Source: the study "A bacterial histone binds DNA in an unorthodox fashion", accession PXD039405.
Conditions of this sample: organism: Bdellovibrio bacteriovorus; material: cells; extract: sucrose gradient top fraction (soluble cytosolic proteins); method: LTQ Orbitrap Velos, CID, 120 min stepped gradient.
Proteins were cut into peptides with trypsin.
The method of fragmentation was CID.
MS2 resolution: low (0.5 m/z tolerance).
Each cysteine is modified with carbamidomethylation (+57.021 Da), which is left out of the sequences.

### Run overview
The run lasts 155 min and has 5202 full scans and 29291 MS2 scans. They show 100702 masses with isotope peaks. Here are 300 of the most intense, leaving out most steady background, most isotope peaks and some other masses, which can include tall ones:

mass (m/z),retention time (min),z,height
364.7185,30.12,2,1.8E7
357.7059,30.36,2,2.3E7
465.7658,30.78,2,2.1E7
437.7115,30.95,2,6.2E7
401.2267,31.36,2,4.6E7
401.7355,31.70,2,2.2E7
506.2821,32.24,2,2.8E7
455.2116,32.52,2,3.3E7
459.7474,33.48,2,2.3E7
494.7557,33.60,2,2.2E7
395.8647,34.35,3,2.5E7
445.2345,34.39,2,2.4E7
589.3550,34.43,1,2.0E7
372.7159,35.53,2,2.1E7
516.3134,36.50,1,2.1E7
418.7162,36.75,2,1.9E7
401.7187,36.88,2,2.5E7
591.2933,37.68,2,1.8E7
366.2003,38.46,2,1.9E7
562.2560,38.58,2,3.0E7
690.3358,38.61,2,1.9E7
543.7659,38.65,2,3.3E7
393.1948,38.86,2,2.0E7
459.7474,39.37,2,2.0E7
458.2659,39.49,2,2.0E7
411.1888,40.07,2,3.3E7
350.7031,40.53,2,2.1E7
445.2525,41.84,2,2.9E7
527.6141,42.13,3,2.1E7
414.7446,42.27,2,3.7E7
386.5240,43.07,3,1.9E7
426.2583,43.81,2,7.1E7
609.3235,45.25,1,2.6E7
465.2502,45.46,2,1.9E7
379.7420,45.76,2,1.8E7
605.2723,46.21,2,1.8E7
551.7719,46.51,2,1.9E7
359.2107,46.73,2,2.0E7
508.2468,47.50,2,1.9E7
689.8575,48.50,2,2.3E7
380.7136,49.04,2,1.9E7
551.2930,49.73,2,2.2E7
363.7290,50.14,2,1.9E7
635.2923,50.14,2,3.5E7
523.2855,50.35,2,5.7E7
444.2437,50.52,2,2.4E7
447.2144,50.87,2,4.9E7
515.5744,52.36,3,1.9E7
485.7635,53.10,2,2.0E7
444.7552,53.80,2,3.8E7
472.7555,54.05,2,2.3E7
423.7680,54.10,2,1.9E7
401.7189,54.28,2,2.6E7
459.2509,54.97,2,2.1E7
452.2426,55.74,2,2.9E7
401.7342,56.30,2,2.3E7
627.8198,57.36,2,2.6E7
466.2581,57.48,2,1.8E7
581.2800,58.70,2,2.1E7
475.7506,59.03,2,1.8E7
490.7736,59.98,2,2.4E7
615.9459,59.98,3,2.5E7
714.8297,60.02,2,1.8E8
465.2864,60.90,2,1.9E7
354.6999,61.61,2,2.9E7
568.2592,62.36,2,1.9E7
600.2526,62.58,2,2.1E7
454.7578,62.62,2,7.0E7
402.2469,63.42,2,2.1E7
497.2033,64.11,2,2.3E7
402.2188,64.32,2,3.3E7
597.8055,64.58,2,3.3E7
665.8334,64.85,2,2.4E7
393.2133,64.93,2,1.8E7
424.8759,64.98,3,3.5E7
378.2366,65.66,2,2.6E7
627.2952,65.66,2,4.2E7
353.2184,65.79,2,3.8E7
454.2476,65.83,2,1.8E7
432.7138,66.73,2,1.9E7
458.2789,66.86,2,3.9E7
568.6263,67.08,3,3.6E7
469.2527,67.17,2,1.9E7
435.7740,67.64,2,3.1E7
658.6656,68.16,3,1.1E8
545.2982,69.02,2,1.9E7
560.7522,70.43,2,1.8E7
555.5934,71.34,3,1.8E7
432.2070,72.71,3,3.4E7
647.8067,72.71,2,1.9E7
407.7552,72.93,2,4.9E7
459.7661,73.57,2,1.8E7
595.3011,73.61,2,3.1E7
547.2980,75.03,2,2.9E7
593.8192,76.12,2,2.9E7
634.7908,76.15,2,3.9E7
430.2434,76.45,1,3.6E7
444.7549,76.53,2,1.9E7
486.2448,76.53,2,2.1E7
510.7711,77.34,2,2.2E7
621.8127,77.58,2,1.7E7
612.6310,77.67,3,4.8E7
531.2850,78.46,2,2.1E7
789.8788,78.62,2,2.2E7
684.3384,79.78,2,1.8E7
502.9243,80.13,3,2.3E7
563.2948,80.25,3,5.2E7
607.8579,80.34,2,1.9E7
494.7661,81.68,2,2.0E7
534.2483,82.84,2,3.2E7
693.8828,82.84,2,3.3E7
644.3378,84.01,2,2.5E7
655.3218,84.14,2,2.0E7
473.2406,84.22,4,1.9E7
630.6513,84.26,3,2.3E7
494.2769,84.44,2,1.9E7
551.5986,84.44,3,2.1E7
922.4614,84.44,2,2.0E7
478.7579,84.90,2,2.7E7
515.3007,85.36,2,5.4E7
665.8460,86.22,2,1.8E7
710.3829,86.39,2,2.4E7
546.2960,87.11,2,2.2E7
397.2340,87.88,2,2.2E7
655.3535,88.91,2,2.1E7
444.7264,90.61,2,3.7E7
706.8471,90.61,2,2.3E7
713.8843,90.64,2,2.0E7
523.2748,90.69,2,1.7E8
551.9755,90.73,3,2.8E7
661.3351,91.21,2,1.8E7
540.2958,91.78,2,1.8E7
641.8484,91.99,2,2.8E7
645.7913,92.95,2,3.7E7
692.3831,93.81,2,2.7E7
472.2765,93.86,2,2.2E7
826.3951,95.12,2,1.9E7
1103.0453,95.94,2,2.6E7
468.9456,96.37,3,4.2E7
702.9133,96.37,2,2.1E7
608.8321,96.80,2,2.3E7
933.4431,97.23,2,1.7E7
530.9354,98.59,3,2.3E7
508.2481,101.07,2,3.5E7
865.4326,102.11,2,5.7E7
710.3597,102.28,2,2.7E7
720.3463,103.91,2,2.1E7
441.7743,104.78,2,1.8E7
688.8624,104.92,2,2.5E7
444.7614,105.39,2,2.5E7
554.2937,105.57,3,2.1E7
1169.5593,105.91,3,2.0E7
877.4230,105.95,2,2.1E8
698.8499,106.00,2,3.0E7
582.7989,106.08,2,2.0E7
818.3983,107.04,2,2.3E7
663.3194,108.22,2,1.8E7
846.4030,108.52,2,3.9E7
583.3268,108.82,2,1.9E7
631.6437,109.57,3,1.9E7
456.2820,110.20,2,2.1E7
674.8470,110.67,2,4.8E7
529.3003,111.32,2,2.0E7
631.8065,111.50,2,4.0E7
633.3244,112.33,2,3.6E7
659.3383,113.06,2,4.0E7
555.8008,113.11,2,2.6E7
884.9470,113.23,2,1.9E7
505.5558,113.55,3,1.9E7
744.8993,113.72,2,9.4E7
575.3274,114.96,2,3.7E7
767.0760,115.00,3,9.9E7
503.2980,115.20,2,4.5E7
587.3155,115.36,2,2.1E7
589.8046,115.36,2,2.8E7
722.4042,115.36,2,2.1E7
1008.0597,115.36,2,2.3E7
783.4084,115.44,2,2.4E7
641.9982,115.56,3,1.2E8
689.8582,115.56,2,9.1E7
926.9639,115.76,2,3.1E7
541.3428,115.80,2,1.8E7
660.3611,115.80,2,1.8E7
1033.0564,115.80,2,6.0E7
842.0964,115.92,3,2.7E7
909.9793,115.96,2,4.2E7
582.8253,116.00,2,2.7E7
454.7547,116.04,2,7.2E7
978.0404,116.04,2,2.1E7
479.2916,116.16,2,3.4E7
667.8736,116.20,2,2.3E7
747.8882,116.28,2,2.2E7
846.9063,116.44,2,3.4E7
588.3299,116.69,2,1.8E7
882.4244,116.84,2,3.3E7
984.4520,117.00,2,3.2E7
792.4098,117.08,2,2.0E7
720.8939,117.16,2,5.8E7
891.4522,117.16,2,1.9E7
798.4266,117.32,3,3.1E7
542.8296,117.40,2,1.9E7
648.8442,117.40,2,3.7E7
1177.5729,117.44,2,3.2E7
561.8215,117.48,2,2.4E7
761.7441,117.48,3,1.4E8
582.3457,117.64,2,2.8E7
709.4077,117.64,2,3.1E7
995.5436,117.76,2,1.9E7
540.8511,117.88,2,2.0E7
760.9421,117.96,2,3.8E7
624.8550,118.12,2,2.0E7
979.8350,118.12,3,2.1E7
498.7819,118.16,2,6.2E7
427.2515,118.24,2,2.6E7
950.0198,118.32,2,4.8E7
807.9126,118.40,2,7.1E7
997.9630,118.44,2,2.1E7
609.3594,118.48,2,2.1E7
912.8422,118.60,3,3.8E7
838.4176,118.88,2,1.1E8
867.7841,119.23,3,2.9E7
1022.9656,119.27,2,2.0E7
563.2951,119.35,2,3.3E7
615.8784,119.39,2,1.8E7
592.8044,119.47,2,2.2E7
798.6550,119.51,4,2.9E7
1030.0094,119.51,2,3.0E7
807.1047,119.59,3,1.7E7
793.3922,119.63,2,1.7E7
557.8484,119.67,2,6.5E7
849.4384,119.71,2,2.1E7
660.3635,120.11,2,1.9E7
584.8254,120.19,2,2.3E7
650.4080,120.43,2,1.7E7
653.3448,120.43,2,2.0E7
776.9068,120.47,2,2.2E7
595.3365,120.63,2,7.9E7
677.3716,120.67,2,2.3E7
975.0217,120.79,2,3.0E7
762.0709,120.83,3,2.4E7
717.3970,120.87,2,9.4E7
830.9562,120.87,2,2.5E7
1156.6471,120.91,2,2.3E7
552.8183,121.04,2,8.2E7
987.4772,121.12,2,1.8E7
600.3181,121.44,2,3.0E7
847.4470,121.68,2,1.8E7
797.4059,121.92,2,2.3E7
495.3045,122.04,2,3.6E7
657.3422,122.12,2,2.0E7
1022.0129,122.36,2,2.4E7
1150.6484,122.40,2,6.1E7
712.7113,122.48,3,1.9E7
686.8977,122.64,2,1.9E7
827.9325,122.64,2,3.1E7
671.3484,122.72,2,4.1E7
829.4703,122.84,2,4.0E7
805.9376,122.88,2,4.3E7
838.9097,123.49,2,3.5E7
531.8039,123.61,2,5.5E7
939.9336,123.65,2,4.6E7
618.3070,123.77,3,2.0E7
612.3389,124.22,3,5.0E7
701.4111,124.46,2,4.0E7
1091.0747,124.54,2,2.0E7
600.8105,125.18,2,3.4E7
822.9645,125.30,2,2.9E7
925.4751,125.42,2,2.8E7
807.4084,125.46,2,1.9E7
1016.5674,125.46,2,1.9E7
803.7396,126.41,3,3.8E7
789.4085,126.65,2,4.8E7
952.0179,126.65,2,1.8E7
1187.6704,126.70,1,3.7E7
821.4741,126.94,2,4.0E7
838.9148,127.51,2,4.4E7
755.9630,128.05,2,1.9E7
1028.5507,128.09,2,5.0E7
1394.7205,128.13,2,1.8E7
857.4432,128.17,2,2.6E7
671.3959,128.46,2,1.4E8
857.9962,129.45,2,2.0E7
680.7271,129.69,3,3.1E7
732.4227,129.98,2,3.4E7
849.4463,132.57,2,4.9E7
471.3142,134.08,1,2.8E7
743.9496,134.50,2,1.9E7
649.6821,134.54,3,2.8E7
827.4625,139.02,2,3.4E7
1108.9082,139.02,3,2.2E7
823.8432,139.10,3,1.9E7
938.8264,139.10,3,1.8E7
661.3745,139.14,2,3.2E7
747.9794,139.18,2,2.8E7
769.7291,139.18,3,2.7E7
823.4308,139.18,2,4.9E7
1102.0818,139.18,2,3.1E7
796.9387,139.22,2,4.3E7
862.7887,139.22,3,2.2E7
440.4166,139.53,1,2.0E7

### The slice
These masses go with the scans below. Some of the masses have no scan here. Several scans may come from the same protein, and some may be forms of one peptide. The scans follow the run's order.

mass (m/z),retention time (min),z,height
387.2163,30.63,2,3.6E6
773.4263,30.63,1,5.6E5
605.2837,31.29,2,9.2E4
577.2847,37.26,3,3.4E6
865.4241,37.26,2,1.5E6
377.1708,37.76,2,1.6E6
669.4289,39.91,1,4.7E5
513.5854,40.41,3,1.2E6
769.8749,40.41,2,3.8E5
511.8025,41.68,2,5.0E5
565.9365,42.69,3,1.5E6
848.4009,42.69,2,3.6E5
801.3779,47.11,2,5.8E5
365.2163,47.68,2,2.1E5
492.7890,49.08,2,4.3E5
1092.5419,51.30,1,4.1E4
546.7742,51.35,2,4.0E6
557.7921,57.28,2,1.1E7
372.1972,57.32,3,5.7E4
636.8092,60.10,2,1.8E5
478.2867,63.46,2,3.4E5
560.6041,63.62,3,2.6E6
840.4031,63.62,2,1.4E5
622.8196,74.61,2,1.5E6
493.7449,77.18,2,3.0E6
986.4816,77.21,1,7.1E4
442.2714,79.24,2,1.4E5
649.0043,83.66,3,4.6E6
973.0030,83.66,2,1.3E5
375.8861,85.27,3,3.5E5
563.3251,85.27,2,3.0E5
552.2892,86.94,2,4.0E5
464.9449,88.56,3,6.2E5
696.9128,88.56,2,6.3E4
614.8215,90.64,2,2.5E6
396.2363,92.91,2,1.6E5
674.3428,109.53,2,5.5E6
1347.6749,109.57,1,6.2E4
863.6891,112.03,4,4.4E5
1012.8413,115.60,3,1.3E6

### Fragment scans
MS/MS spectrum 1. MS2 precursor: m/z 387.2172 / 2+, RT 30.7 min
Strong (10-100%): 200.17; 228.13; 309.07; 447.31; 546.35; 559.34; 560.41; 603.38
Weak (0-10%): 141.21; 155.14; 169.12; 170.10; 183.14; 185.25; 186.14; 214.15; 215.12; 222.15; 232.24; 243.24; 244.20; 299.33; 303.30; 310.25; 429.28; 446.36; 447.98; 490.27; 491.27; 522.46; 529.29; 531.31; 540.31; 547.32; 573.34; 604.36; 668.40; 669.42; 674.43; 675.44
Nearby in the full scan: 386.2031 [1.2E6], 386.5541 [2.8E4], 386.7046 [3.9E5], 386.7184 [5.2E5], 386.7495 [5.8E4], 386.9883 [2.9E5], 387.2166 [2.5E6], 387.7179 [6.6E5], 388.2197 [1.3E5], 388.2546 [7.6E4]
Leading candidate: NLVGSQR (very likely, 90%)
Protein: Flagellin (fliC5, Q6H8R3)
Matched peaks: y2 = 303.30, y4 = 447.31, y5 = 546.35, b2 = 228.13, y5-NH3 = 529.29, b3-H2O = 309.07, a2 = 200.17, a3 = 299.33, y5 13C = 547.32

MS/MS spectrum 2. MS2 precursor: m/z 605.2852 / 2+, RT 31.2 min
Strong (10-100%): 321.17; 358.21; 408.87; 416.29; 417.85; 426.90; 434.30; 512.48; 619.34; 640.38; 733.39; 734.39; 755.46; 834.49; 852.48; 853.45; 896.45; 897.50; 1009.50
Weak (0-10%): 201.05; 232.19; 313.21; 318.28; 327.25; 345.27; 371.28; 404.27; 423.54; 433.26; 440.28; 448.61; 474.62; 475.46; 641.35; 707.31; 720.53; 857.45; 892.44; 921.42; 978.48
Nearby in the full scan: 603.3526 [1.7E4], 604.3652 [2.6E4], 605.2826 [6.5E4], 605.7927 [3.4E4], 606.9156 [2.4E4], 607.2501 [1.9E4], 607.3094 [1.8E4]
Leading candidate: DAGNPN[+0.9840]HSAIGR (very likely, 95%)
Protein: PhoH-like ATPase (phoH, Q6MPT0)
Matched peaks: y2 = 232.19, y3 = 345.27, y4 = 416.29, y6 = 640.38, y6++ = 321.17, y7 = 755.46, y8 = 852.48, y8++ = 426.90, y10++ = 512.48, b4 = 358.21, b7 = 707.31, b9++ = 433.26, b10 = 978.48, y3-H2O = 327.25, y8-H2O = 834.49, y8-H2O++ = 417.85, y6 13C = 641.35, y8 13C = 853.45

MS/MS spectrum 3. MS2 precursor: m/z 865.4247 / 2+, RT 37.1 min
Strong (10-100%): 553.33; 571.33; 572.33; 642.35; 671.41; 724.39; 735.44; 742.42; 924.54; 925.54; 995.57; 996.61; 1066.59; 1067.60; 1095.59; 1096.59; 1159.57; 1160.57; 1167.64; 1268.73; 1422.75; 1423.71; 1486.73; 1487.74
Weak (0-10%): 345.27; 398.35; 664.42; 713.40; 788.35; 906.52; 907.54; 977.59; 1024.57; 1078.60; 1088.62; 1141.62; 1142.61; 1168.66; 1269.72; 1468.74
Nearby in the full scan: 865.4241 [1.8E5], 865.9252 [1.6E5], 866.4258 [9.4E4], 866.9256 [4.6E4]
Leading candidate: KGEM[+15.9949]TTAAPNAAPETPK (near certain, 99%)
Protein: FecR protein domain-containing protein (Bd2642, Q6MJX4)
Matched peaks: y3 = 345.27, y5 = 571.33, y6 = 642.35, y7 = 713.40, y9 = 924.54, y10 = 995.57, y11 = 1066.59, y12 = 1167.64, y13 = 1268.73, b6 = 664.42, b7 = 735.44, b11 = 1088.62, b12 = 1159.57, b15 = 1486.73, y5-H2O = 553.33, y9-H2O = 906.52, y10-H2O = 977.59, b8-H2O = 788.35, b12-H2O = 1141.62, b15-H2O = 1468.74, y5 13C = 572.33, y9 13C = 925.54, y10 13C = 996.61, y11 13C = 1067.60, b12 13C = 1160.57, y12 13C = 1168.66, y13 13C = 1269.72, b15 13C = 1487.74

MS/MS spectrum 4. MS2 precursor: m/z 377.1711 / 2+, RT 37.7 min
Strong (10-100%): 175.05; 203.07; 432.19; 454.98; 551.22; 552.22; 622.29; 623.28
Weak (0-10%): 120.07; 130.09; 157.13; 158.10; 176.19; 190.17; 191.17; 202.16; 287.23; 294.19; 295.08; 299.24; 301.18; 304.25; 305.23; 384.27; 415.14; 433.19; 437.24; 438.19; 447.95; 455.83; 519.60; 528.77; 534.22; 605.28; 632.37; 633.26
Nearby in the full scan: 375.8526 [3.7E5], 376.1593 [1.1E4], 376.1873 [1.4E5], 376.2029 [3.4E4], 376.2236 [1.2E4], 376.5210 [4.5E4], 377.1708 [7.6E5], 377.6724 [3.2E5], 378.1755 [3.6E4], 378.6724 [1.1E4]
Leading candidate: none found

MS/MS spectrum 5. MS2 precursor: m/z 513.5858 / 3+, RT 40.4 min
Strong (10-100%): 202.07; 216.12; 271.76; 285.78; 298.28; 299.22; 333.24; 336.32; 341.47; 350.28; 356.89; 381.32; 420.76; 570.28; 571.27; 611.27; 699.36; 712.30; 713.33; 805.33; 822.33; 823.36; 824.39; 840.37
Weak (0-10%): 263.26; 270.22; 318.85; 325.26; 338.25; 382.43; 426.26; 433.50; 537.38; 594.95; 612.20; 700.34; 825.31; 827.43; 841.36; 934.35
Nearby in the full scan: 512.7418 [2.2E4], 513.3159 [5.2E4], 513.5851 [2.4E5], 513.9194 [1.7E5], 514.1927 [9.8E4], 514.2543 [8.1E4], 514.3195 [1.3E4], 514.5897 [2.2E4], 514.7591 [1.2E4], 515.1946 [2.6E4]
Leading candidate: IRSNVEQTYDGEK (near certain, 99%)
Protein: FecR protein domain-containing protein (Bd2642, Q6MJX4)
Matched peaks: y3 = 333.24, y5 = 611.27, y6 = 712.30, y6++ = 356.89, y7 = 840.37, y7++ = 420.76, b2 = 270.22, b5 = 570.28, b5++ = 285.78, b6 = 699.36, b6++ = 350.28, b7 = 827.43, y7-H2O = 822.33, b9-H2O++ = 537.38, b10-H2O++ = 594.95, b5 13C = 571.27, y5 13C = 612.20, b6 13C = 700.34, y7-H2O 13C = 823.36, y7 13C = 841.36

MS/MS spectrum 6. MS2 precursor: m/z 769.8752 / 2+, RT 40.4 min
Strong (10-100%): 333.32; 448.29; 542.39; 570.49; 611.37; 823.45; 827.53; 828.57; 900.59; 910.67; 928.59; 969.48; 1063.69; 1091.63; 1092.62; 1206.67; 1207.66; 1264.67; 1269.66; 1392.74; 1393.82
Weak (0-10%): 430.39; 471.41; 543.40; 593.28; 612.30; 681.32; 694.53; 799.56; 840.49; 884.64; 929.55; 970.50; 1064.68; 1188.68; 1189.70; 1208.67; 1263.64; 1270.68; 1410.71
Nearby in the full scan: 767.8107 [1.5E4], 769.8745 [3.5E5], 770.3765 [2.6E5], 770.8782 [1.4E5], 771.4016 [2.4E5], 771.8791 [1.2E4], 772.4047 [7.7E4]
Same neutral mass as scan 5, at another charge and at about the same time. Shared peaks include scan 5's b5, b7, y3, y5 and y7.
Leading candidate: IRSNVEQTYDGEK (near certain, 99%)
Protein: FecR protein domain-containing protein (Bd2642, Q6MJX4)
Matched peaks: y3 = 333.32, y4 = 448.29, y5 = 611.37, y7 = 840.49, y8 = 969.48, y11 = 1269.66, b4 = 471.41, b5 = 570.49, b7 = 827.53, b8 = 928.59, b9 = 1091.63, b10 = 1206.67, b11 = 1263.64, b12 = 1392.74, y4-H2O = 430.39, y5-H2O = 593.28, y6-H2O = 694.53, y7-NH3 = 823.45, b6-H2O = 681.32, b8-H2O = 910.67, b10-H2O = 1188.68, b10-NH3 = 1189.70, a5 = 542.39, a7 = 799.56, a8 = 900.59, a9 = 1063.69, y5 13C = 612.30, b7 13C = 828.57, b8 13C = 929.55, y8 13C = 970.50, b9 13C = 1092.62, b10 13C = 1207.66, y11 13C = 1270.68, b12 13C = 1393.82

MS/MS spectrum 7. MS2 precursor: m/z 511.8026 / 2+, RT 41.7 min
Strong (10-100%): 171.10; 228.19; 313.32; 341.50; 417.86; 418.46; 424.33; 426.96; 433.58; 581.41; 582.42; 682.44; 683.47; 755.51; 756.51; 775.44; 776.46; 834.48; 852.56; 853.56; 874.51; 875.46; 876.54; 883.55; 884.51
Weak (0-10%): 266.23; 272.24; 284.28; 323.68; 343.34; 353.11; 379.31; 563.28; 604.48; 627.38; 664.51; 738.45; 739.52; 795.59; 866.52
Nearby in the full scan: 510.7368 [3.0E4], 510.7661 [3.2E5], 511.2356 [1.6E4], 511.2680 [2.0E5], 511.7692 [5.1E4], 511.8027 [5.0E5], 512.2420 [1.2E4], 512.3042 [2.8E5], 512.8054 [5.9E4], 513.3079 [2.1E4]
Leading candidate: AVGLTPTVHK (near certain, 99%)
Protein: RNA methyltransferase, TrmH family, group (Bd2995, Q6MIZ9)
Matched peaks: y2 = 284.28, y5 = 581.41, y6 = 682.44, y7 = 795.59, y8 = 852.56, y8++ = 426.96, b2 = 171.10, b3 = 228.19, b8 = 739.52, b9 = 876.54, y2-H2O = 266.23, y5-H2O = 563.28, y6-H2O = 664.51, y8-H2O = 834.48, y8-H2O++ = 417.86, b5-H2O = 424.33, a4 = 313.32, y5 13C = 582.42, y6 13C = 683.47, y8 13C = 853.56

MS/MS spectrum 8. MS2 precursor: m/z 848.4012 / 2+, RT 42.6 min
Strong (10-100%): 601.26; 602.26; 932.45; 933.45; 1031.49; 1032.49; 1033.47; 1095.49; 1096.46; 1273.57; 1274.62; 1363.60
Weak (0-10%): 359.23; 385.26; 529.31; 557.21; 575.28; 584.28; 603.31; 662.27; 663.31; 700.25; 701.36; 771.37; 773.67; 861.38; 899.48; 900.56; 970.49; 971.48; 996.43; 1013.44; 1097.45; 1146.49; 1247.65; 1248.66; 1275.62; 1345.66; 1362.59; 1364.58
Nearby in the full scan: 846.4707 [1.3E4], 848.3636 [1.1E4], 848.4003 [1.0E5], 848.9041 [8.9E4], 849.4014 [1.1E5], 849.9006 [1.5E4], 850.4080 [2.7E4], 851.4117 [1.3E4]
Leading candidate: IRDTDVAQASSEM[+15.9949]TR (near certain, 99%)
Protein: Flagellin (fliC5, Q6H8R3)
Matched peaks: y9 = 996.43, y10 = 1095.49, b3 = 385.26, b5 = 601.26, b6 = 700.25, b7 = 771.37, b8 = 899.48, b9 = 970.49, b10++ = 529.31, b12 = 1273.57, b5-NH3 = 584.28, b5 13C = 602.26, y10 13C = 1096.46, b12 13C = 1274.62

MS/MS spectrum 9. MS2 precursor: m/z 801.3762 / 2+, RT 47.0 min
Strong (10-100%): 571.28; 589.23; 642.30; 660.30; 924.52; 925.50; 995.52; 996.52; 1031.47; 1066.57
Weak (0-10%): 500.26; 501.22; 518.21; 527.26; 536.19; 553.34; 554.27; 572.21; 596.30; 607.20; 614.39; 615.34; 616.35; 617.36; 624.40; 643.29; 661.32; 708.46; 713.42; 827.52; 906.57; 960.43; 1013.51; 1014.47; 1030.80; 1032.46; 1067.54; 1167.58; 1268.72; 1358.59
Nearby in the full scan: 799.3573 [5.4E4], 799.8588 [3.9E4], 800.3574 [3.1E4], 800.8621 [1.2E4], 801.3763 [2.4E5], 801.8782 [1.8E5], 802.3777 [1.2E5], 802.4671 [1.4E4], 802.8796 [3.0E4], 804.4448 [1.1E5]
Relative to scan 3, the neutral mass is about 128.10 Da lighter. The peaks in common include that scan's y5, y6, y7, y9, y10, y11, y12 and y13. Shifted by that mass: that scan's b6 to 536.19 (b5 here), b7 to 607.20 (b6 here), b11 to 960.43 (b10 here), b12 to 1031.47 (b11 here), b15 to 1358.59 (b14 here).
Leading candidate: GEM[+15.9949]TTAAPNAAPETPK (near certain, 99%)
Protein: FecR protein domain-containing protein (Bd2642, Q6MJX4)
Matched peaks: y5 = 571.28, y6 = 642.30, y7 = 713.42, y8 = 827.52, y9 = 924.52, y10 = 995.52, y11 = 1066.57, y12 = 1167.58, y13 = 1268.72, y14++ = 708.46, b5 = 536.19, b6 = 607.20, b10 = 960.43, b11 = 1031.47, b14 = 1358.59, y5-H2O = 553.34, y6-H2O = 624.40, y9-H2O = 906.57, b5-H2O = 518.21, b6-H2O = 589.23, b7-H2O = 660.30, b11-H2O = 1013.51, y5 13C = 572.21, y6 13C = 643.29, b7-H2O 13C = 661.32, y9 13C = 925.50, y10 13C = 996.52, b11 13C = 1032.46, y11 13C = 1067.54

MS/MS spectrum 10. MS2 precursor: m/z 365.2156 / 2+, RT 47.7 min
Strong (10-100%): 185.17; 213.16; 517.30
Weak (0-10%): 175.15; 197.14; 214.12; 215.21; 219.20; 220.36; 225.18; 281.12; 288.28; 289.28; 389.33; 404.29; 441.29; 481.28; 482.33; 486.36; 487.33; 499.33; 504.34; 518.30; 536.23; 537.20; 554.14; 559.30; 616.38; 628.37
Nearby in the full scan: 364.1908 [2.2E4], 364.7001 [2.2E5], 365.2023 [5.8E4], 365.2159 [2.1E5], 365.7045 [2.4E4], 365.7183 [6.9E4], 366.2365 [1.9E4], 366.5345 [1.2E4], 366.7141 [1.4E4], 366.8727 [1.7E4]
Leading candidate: LVIDGGR (very likely, 95%)
Protein: Antigen 43 (flu, P39180, Escherichia coli)
Matched peaks: y1 = 175.15, y4 = 404.29, y5 = 517.30, y6 = 616.38, b2 = 213.16, b4 = 441.29, b5-NH3 = 481.28, a2 = 185.17, b5-NH3 13C = 482.33, y5 13C = 518.30

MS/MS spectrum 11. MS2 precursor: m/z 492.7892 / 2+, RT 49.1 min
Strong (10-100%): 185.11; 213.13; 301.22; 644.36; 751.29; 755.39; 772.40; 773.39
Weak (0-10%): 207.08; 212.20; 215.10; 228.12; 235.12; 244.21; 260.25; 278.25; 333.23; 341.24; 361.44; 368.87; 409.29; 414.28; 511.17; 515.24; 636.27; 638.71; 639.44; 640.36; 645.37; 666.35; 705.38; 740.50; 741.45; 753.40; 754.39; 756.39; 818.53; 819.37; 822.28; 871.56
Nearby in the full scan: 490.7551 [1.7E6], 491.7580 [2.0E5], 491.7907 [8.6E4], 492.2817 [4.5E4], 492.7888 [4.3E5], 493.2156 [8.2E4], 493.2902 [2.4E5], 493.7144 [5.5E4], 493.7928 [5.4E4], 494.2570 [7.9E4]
Leading candidate: IVQETIGPK (near certain, 99%)
Protein: Uncharacterized protein (Bd3355, Q6MI24)
Matched peaks: y2 = 244.21, y3 = 301.22, y4 = 414.28, y5 = 515.24, y6 = 644.36, y7 = 772.40, y8 = 871.56, b2 = 213.13, b3 = 341.24, b7 = 741.45, y7-H2O = 754.39, y7-NH3 = 755.39, b6-H2O = 666.35, a2 = 185.11, y6 13C = 645.37, y7-NH3 13C = 756.39, y7 13C = 773.39

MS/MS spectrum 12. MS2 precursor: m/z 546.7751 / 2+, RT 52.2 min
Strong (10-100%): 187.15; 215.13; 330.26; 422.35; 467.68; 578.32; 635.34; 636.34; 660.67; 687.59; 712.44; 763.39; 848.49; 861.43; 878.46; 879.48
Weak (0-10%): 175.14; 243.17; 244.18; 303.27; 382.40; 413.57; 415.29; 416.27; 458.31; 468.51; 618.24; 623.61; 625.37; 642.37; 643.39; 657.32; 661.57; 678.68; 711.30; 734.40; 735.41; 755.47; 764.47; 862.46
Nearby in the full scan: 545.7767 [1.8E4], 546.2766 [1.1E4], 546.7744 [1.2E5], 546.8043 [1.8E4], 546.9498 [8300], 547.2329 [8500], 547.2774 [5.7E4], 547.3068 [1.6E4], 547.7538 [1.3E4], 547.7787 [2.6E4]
Leading candidate: TLDQGQFQR (near certain, 99%)
Protein: PhoH-like ATPase (phoH, Q6MPT0)
Matched peaks: y1 = 175.14, y2 = 303.27, y4 = 578.32, y5 = 635.34, y6 = 763.39, y6++ = 382.40, y7 = 878.46, b2 = 215.13, b3 = 330.26, b4 = 458.31, y5-NH3 = 618.24, y7-NH3 = 861.43, b6-H2O = 625.37, a2 = 187.15, y5 13C = 636.34, y6 13C = 764.47, y7-NH3 13C = 862.46, y7 13C = 879.48

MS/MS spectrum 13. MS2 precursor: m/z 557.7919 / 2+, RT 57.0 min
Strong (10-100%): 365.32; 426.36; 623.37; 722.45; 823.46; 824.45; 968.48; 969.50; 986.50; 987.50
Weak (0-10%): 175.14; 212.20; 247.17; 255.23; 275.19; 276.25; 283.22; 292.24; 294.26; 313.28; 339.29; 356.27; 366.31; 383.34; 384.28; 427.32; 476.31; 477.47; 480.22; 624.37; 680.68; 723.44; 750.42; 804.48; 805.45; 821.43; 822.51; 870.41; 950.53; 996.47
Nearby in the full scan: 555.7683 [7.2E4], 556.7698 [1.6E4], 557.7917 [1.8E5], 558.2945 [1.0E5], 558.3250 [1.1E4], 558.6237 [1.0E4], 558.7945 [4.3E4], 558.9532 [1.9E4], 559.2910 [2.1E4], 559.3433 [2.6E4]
Leading candidate: KYTVEEAFK (near certain, 99%)
Protein: Large ribosomal subunit protein uL1 (rplA, Q6MJ04)
Matched peaks: y2 = 294.26, y5 = 623.37, y6 = 722.45, y7 = 823.46, y8 = 986.50, b2 = 292.24, b6 = 750.42, b7 = 821.43, b8 = 968.48, y4-H2O = 476.31, y7-H2O = 805.45, b2-NH3 = 275.19, b7-NH3 = 804.48, b8-H2O = 950.53, y3 or a3 = 365.32, y5 13C = 624.37, y6 13C = 723.44, y7 13C = 824.45, y8 13C = 987.50

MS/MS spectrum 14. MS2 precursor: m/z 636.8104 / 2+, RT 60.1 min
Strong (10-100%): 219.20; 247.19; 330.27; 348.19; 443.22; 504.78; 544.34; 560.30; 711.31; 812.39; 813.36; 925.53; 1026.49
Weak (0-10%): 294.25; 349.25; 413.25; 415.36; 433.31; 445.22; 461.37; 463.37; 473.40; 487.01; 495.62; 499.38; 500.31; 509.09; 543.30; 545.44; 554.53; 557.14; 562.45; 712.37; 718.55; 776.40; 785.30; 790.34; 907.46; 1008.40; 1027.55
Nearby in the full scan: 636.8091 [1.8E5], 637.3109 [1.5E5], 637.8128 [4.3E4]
Leading candidate: FVTLTSSNEM[+15.9949]K (near certain, 99%)
Protein: Uncharacterized protein (Bd3355, Q6MI24)
Matched peaks: y2 = 294.25, y6 = 711.31, y7 = 812.39, y8 = 925.53, y8++ = 463.37, y9 = 1026.49, b2 = 247.19, b3 = 348.19, b4 = 461.37, b5 = 562.45, y8-H2O = 907.46, y9-H2O++ = 504.78, b3-H2O = 330.27, b4-H2O = 443.22, b5-H2O = 544.34, b7-H2O = 718.55, a2 = 219.20, a4 = 433.31, b5-H2O 13C = 545.44, y6 13C = 712.37, y7 13C = 813.36, y9 13C = 1027.55

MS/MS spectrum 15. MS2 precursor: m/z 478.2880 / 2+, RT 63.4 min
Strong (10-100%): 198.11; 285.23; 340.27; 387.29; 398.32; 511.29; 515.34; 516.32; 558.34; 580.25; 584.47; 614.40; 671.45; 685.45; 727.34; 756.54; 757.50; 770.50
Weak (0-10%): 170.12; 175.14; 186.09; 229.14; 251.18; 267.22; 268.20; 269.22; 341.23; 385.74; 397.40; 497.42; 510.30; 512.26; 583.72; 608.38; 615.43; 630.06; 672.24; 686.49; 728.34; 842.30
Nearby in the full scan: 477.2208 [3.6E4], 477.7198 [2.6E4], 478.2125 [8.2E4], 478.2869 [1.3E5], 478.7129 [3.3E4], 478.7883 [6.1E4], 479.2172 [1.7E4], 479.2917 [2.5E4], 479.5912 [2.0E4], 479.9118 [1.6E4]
Leading candidate: NAVLVNVAR (near certain, 99%)
Protein: Hxdroxypyruvate reductase (Bd3195, Q6MIG3)
Matched peaks: y1 = 175.14, y5 = 558.34, y6 = 671.45, y7 = 770.50, y7++ = 385.74, b2 = 186.09, b3 = 285.23, b4 = 398.32, b5 = 497.42, y2-NH3 = 229.14, b3-H2O = 267.22, b3-NH3 = 268.20

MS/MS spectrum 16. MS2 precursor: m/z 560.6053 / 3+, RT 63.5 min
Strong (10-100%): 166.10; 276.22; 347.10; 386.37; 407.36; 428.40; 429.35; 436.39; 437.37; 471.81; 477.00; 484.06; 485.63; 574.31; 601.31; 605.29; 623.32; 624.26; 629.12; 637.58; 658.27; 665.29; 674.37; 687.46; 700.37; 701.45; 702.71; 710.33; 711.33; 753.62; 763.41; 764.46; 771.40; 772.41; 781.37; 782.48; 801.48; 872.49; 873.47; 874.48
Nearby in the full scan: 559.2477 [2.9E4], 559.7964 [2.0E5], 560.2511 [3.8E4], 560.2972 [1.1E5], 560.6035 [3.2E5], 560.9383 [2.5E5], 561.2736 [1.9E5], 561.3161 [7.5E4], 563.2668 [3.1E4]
Relative to scan 8, this peptide measures about 15.99 Da lighter. Shared peaks include that scan's b5, b6 and b7.
Leading candidate: IRDTDVAQASSEMTR (near certain, 99%)
Protein: Flagellin (fliC5, Q6H8R3)
Matched peaks: y2 = 276.22, y3 = 407.36, y5 = 623.32, y6 = 710.33, y7 = 781.37, b5 = 601.31, b6 = 700.37, b7 = 771.40, b7++ = 386.37, b9++ = 485.63, b12++ = 637.58, b13++ = 702.71, b14++ = 753.62, y5-H2O = 605.29, b9-H2O++ = 477.00, y5 13C = 624.26, b6 13C = 701.45, y6 13C = 711.33, b7 13C = 772.41, y7 13C = 782.48

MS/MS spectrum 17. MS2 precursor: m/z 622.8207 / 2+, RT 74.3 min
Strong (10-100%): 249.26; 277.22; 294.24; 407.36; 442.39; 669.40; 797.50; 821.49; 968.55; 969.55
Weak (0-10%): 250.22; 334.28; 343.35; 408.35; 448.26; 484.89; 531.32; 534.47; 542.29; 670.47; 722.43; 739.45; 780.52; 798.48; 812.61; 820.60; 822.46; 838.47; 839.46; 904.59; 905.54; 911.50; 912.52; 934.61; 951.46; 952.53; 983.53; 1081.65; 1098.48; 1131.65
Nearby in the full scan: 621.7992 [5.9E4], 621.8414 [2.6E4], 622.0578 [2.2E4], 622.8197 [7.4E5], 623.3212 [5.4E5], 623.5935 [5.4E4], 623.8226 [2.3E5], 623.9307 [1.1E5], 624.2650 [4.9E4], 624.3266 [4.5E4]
Leading candidate: LYGNQYVIM[+15.9949]K (near certain, 99%)
Protein: PhoH-like ATPase (phoH, Q6MPT0)
Matched peaks: y2 = 294.24, y3 = 407.36, y5 = 669.40, y6 = 797.50, y7 = 911.50, y8 = 968.55, y8++ = 484.89, y9 = 1131.65, b2 = 277.22, b3 = 334.28, b4 = 448.26, b6 = 739.45, b7 = 838.47, b8 = 951.46, b9 = 1098.48, y6-NH3 = 780.52, b6-NH3 = 722.43, b7-H2O = 820.60, b7-NH3 = 821.49, b8-NH3 = 934.61, b9-NH3 = 1081.65, a2 = 249.26, y3 13C = 408.35, y5 13C = 670.47, y6 13C = 798.48, b7-NH3 13C = 822.46, b7 13C = 839.46, y7 13C = 912.52, b8 13C = 952.53, y8 13C = 969.55

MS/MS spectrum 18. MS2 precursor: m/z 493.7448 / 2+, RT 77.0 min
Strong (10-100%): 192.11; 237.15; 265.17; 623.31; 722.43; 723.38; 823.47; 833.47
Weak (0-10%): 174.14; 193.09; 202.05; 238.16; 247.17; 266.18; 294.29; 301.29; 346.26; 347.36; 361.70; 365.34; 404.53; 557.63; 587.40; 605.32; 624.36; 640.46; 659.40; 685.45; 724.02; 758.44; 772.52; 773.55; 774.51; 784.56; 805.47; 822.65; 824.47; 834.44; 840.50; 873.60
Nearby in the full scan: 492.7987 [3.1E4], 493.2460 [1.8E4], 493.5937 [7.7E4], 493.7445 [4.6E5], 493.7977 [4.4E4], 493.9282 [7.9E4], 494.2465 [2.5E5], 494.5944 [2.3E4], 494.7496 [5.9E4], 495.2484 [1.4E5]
Against scan 13, the neutral mass is about 128.09 Da lighter. The peaks in common include that scan's y2, y5, y6 and y7.
Leading candidate: YTVEEAFK (near certain, 99%)
Protein: Large ribosomal subunit protein uL1 (rplA, Q6MJ04)
Matched peaks: y2 = 294.29, y3 = 365.34, y5 = 623.31, y6 = 722.43, y6++ = 361.70, y7 = 823.47, b2 = 265.17, b2-H2O = 247.17, b3-H2O = 346.26, a2 = 237.15, y5 13C = 624.36, y6 13C = 723.38, y7 13C = 824.47

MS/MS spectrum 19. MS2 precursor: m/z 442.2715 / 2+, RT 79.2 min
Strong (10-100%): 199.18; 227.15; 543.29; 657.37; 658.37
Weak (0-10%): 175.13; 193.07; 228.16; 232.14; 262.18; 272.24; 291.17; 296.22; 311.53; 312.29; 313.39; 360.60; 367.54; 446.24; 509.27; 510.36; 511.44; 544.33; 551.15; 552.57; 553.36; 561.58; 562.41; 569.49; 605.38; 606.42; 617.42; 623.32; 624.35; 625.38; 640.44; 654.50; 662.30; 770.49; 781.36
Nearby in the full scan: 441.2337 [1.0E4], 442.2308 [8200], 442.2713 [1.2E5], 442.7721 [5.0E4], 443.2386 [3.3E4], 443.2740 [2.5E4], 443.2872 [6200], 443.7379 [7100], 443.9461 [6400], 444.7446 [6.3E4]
Leading candidate: ILNPLASR (near certain, 99%)
Protein: Uncharacterized protein (Bd3355, Q6MI24)
Matched peaks: y1 = 175.13, y2 = 262.18, y4 = 446.24, y5 = 543.29, y5++ = 272.24, y6 = 657.37, y7 = 770.49, b2 = 227.15, a2 = 199.18, y5 13C = 544.33, y6 13C = 658.37

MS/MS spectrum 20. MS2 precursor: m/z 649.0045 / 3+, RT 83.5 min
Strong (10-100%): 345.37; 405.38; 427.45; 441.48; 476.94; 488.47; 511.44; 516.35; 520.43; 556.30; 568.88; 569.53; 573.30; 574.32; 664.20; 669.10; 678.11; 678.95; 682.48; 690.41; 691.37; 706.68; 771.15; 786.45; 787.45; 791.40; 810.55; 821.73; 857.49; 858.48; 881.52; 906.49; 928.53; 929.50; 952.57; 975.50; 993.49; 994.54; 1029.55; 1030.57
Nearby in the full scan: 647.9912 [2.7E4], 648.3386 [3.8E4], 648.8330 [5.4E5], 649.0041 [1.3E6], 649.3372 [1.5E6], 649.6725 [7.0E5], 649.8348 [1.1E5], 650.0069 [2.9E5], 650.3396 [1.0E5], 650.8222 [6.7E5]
Leading candidate: LRELGIQAASDTVGETER (near certain, 99%)
Protein: Flagellin (fliC5, Q6H8R3)
Matched peaks: y3 = 405.38, y6 = 690.41, y7 = 791.40, y8 = 906.49, y9 = 993.49, b6 = 682.48, b7 = 810.55, b8 = 881.52, b8++ = 441.48, b9 = 952.57, b9++ = 476.94, b10++ = 520.43, b13++ = 678.11, b14++ = 706.68, b15++ = 771.15, b16++ = 821.73, y4-H2O = 516.35, y5-H2O = 573.30, y9-H2O = 975.50, y9-H2O++ = 488.47, b10-H2O++ = 511.44, b13-H2O++ = 669.10, b5 or b11-NH3++ = 569.53, y6 13C = 691.37, y9 13C = 994.54

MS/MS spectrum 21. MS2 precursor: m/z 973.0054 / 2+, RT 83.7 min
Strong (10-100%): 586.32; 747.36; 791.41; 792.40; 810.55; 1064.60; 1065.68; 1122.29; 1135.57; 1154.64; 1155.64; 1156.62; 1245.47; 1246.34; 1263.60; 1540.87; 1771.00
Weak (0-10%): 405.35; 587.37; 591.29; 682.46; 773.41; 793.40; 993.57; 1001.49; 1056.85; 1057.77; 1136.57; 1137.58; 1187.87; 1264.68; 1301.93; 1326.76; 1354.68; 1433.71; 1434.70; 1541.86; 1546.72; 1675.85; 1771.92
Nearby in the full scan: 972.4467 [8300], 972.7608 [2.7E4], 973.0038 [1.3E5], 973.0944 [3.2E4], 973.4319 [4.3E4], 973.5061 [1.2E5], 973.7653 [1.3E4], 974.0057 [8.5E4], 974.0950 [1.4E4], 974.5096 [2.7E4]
The same neutral mass as scan 20, at another charge and at about the same time. The peaks in common include that scan's b6, b7, y3, y7 and y9.
Leading candidate: LRELGIQAASDTVGETER (near certain, 99%)
Protein: Flagellin (fliC5, Q6H8R3)
Matched peaks: y3 = 405.35, y5 = 591.29, y7 = 791.41, y9 = 993.57, y10 = 1064.60, y11 = 1135.57, y12 = 1263.60, y14 = 1433.71, y15 = 1546.72, y16 = 1675.85, b6 = 682.46, b7 = 810.55, b11 = 1154.64, b13 = 1354.68, b15 = 1540.87, b17 = 1771.00, y7-H2O = 773.41, a13 = 1326.76, y7 13C = 792.40, y11 13C = 1136.57, b11 13C = 1155.64, y12 13C = 1264.68, y14 13C = 1434.70, b15 13C = 1541.86, b17 13C = 1771.92

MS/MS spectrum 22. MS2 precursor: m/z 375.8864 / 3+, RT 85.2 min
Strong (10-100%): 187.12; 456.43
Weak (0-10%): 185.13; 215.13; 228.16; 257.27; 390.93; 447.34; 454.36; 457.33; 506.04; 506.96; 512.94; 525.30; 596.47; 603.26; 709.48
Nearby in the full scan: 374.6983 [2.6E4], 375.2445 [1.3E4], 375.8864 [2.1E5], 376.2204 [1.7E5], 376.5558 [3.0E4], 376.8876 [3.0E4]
Leading candidate: TLMAIAAGLHK (near certain, 99%)
Protein: PhoH-like ATPase (phoH, Q6MPT0)
Matched peaks: y4 = 454.36, y6 = 596.47, y7 = 709.48, y8++ = 390.93, y9++ = 456.43, y10++ = 512.94, b2 = 215.13, a2 = 187.12

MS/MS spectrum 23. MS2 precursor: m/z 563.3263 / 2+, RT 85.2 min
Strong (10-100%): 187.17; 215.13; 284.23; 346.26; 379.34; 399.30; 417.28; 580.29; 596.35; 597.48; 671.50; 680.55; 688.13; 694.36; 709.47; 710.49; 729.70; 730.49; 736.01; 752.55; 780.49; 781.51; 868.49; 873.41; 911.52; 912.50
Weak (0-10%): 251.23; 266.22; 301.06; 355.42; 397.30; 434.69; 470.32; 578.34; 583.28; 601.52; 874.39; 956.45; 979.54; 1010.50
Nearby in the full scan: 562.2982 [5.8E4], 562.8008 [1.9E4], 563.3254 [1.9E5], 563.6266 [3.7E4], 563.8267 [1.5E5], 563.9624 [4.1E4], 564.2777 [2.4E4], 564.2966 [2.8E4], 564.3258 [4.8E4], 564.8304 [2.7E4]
The same neutral mass as scan 22, at another charge and at about the same time. Shared peaks include that scan's b2, y6 and y7.
Leading candidate: TLMAIAAGLHK (near certain, 99%)
Protein: PhoH-like ATPase (phoH, Q6MPT0)
Matched peaks: y2 = 284.23, y3 = 397.30, y6 = 596.35, y7 = 709.47, y7++ = 355.42, y8 = 780.49, y9 = 911.52, b2 = 215.13, b3 = 346.26, b4 = 417.28, b6 = 601.52, b10 = 979.54, y2-H2O = 266.22, y3-H2O = 379.34, y6-H2O = 578.34, b4-H2O = 399.30, b6-H2O = 583.28, a2 = 187.17, y6 13C = 597.48, y7 13C = 710.49, y8 13C = 781.51, y9 13C = 912.50

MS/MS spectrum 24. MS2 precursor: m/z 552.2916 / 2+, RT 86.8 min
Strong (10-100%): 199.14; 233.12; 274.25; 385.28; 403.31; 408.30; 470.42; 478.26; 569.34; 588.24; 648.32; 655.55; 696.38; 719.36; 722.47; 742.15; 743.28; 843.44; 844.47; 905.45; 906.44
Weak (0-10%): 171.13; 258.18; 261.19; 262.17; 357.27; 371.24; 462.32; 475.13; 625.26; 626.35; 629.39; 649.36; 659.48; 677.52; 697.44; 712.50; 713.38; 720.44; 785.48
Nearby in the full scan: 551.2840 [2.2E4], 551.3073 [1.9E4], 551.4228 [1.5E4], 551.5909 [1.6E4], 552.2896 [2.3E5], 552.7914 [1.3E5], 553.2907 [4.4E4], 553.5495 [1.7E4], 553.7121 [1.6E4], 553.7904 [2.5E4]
Leading candidate: VVWAIGSEDK (near certain, 99%)
Protein: RNA methyltransferase, TrmH family, group (Bd2995, Q6MIZ9)
Matched peaks: y2 = 262.17, y4 = 478.26, y6 = 648.32, y7 = 719.36, y8 = 905.45, b2 = 199.14, b3 = 385.28, b5 = 569.34, b6 = 626.35, b7 = 713.38, a2 = 171.13, a3 = 357.27, y6 13C = 649.36, y7 13C = 720.44, y8 13C = 906.44

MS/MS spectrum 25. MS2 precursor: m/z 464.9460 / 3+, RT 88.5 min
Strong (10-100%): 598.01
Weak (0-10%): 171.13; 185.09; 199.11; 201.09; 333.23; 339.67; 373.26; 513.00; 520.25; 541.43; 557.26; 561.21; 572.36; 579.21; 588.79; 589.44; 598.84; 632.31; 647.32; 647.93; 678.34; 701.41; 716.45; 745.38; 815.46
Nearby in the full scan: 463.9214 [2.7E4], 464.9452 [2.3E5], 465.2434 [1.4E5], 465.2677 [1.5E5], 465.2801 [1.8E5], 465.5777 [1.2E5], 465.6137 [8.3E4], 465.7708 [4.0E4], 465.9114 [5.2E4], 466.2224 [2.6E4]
Leading candidate: VVIGTHAINEVLK (very likely, 90%)
Protein: RNA methyltransferase, TrmH family, group (Bd2995, Q6MIZ9)
Matched peaks: y10++ = 541.43, y11++ = 598.01, y12++ = 647.32, b2 = 199.11, a2 = 171.13

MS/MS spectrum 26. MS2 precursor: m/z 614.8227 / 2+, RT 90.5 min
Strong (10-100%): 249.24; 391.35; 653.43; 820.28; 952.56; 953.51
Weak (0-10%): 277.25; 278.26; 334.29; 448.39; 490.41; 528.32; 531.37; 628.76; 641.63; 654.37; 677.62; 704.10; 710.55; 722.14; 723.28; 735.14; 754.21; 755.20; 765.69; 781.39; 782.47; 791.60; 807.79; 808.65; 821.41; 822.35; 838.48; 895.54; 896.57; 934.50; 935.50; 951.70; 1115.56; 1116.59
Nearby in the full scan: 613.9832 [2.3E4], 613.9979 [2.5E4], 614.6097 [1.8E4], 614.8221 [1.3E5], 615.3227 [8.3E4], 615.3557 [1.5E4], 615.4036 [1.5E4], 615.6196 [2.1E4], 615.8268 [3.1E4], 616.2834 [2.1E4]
Compared with scan 17, the neutral mass is about 16.00 Da lighter. The peaks in common include scan 17's b2, b3, b7 and b8. Shifted by that mass: scan 17's y2 to 278.26, y3 to 391.35, y5 to 653.43, y6 to 781.39, y7 to 895.54.
Leading candidate: LYGNQYVIMK (near certain, 99%)
Protein: PhoH-like ATPase (phoH, Q6MPT0)
Matched peaks: y2 = 278.26, y3 = 391.35, y4 = 490.41, y5 = 653.43, y6 = 781.39, y7 = 895.54, y8 = 952.56, y9 = 1115.56, b2 = 277.25, b3 = 334.29, b7 = 838.48, b8 = 951.70, y8-NH3 = 935.50, b8-NH3 = 934.50, a2 = 249.24, y5 13C = 654.37, y6 13C = 782.47, y7 13C = 896.57, y8 13C = 953.51, y9 13C = 1116.59

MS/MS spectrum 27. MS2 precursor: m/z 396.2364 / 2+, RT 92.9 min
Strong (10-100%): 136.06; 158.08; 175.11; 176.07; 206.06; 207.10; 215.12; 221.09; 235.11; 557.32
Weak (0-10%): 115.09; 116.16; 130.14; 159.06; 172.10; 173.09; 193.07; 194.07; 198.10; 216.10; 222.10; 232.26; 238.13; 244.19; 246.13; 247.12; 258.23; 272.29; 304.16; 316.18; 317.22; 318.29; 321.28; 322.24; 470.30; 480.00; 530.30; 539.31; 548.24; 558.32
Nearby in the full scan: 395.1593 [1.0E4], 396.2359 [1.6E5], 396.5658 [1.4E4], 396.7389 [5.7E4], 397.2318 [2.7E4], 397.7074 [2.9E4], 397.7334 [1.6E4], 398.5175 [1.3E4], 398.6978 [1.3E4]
Leading candidate: SFSLLPK (very likely, 85%)
Protein: Hxdroxypyruvate reductase (Bd3195, Q6MIG3)
Matched peaks: y2 = 244.19, y4 = 470.30, y5 = 557.32, b2 = 235.11, b5 = 548.24, y1-NH3 = 130.14, y5-H2O = 539.31, b3-H2O = 304.16, b5-H2O = 530.30, a2 = 207.10, y5 13C = 558.32

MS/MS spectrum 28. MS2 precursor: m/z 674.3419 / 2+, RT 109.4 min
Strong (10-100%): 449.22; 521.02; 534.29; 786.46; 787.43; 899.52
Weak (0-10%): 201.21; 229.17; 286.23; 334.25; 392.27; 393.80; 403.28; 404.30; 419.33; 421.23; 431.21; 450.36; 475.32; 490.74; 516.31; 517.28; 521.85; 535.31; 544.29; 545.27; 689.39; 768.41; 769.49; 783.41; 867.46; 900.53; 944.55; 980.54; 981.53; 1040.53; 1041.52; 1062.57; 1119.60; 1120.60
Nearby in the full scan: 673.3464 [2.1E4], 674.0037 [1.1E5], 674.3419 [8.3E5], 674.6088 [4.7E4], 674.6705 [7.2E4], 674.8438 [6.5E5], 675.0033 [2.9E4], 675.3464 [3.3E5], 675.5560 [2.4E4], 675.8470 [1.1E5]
Leading candidate: DIGYLPGDIEQK (near certain, 99%)
Protein: PhoH-like ATPase (phoH, Q6MPT0)
Matched peaks: y3 = 404.30, y4 = 517.28, y7 = 786.46, y7++ = 393.80, y8 = 899.52, y10 = 1119.60, b2 = 229.17, b3 = 286.23, b4 = 449.22, b9 = 944.55, y7-H2O = 768.41, b4-H2O = 431.21, b5-H2O = 544.29, a2 = 201.21, a4 = 421.23, a5 = 534.29, b5-H2O 13C = 545.27, y7 13C = 787.43, y8 13C = 900.53, y10 13C = 1120.60

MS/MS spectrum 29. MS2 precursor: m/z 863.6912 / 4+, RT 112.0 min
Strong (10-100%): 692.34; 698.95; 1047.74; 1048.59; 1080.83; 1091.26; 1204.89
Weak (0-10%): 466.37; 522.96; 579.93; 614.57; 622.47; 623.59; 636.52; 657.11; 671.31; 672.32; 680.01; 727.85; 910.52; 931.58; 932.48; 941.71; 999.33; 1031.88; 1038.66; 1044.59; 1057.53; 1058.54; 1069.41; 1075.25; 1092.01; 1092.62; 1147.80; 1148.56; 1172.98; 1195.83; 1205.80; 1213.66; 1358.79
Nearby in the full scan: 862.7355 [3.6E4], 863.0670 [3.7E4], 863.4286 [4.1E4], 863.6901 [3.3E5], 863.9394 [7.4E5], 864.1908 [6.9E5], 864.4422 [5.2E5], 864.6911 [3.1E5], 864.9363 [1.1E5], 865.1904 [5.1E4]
Leading candidate: IVM[+15.9949]SDRNVLNLSPDTTIEITQYQNDAATGKK (very likely, 90%)
Protein: FecR protein domain-containing protein (Bd2642, Q6MJX4)
Matched peaks: y17++ = 941.71, y19++ = 1047.74, y19+++ = 698.95, y20++ = 1091.26, y21++ = 1147.80, y22++ = 1204.89, y29+++ = 1080.83, b8 = 931.58, b8++ = 466.37, b9 = 1044.59, b9++ = 522.96, b10++ = 579.93, b11++ = 636.52, b12 = 1358.79, b12++ = 680.01

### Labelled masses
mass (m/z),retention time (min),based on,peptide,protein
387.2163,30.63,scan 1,NLVGSQR,fliC5
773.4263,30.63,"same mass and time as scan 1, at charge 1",NLVGSQR,fliC5
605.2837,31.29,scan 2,DAGNPN[+0.9840]HSAIGR,phoH
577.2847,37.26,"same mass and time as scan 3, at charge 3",KGEM[+15.9949]TTAAPNAAPETPK,FecR protein domain-containing protein (Q6MJX4)
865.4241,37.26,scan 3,KGEM[+15.9949]TTAAPNAAPETPK,FecR protein domain-containing protein (Q6MJX4)
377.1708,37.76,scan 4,unknown,-
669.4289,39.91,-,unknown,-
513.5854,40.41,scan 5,IRSNVEQTYDGEK,FecR protein domain-containing protein (Q6MJX4)
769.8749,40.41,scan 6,IRSNVEQTYDGEK,FecR protein domain-containing protein (Q6MJX4)
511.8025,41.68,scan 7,AVGLTPTVHK,"RNA methyltransferase, TrmH family, group (Q6MIZ9)"
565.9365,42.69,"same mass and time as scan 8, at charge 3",IRDTDVAQASSEM[+15.9949]TR,fliC5
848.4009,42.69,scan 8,IRDTDVAQASSEM[+15.9949]TR,fliC5
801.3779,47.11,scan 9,GEM[+15.9949]TTAAPNAAPETPK,FecR protein domain-containing protein (Q6MJX4)
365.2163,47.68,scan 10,LVIDGGR,flu
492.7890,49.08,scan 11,IVQETIGPK,Uncharacterized protein (Q6MI24)
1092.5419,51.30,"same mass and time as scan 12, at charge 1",TLDQGQFQR,phoH
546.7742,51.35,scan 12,TLDQGQFQR,phoH
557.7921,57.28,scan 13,KYTVEEAFK,rplA
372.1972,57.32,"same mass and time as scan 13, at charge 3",KYTVEEAFK,rplA
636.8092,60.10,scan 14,FVTLTSSNEM[+15.9949]K,Uncharacterized protein (Q6MI24)
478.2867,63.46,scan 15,NAVLVNVAR,Hxdroxypyruvate reductase (Q6MIG3)
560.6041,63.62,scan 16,IRDTDVAQASSEMTR,fliC5
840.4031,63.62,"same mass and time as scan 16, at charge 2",IRDTDVAQASSEMTR,fliC5
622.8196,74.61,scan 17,LYGNQYVIM[+15.9949]K,phoH
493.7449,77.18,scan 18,YTVEEAFK,rplA
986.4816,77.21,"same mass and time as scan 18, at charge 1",YTVEEAFK,rplA
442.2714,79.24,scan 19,ILNPLASR,Uncharacterized protein (Q6MI24)
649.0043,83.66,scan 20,LRELGIQAASDTVGETER,fliC5
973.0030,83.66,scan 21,LRELGIQAASDTVGETER,fliC5
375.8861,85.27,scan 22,TLMAIAAGLHK,phoH
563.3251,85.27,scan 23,TLMAIAAGLHK,phoH
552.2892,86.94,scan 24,VVWAIGSEDK,"RNA methyltransferase, TrmH family, group (Q6MIZ9)"
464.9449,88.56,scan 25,VVIGTHAINEVLK,"RNA methyltransferase, TrmH family, group (Q6MIZ9)"
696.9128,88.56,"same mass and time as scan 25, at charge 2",VVIGTHAINEVLK,"RNA methyltransferase, TrmH family, group (Q6MIZ9)"
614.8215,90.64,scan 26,LYGNQYVIMK,phoH
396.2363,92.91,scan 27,SFSLLPK,Hxdroxypyruvate reductase (Q6MIG3)
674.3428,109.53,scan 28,DIGYLPGDIEQK,phoH
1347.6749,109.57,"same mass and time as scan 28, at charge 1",DIGYLPGDIEQK,phoH
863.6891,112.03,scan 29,IVM[+15.9949]SDRNVLNLSPDTTIEITQYQNDAATGKK,FecR protein domain-containing protein (Q6MJX4)
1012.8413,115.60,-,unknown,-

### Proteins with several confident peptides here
- Scans 1, 8, 16, 20 and 21: 3 peptides of Flagellin (fliC5, Q6H8R3). These scans cover residues 17-23, 92-109 and 236-250 of its 277 residues.
- Scans 2, 12, 17, 22, 23, 26 and 28: 5 peptides of PhoH-like ATPase (phoH, Q6MPT0). These scans cover residues 195-216, 270-289 and 302-313 of its 447 residues.
- Scans 3, 5, 6, 9 and 29: 4 peptides of FecR protein domain-containing protein (Bd2642, Q6MJX4). These scans cover residues 66-96, 107-119 and 178-194 of its 305 residues.
- Scans 7, 24 and 25: 3 peptides of RNA methyltransferase, TrmH family, group (Bd2995, Q6MIZ9). These scans cover residues 55-67, 177-186 and 237-246 of its 297 residues.
- Scans 11, 14 and 19: 3 peptides of Uncharacterized protein (Bd3355, Q6MI24). These scans cover residues 293-300, 421-431 and 446-454 of its 657 residues.
- Scans 13 and 18: 2 peptides of Large ribosomal subunit protein uL1 (rplA, Q6MJ04). These scans cover residues 18-26 of its 234 residues.
- Scans 15 and 27: 2 peptides of Hxdroxypyruvate reductase (Bd3195, Q6MIG3). These scans cover residues 223-238 of its 319 residues.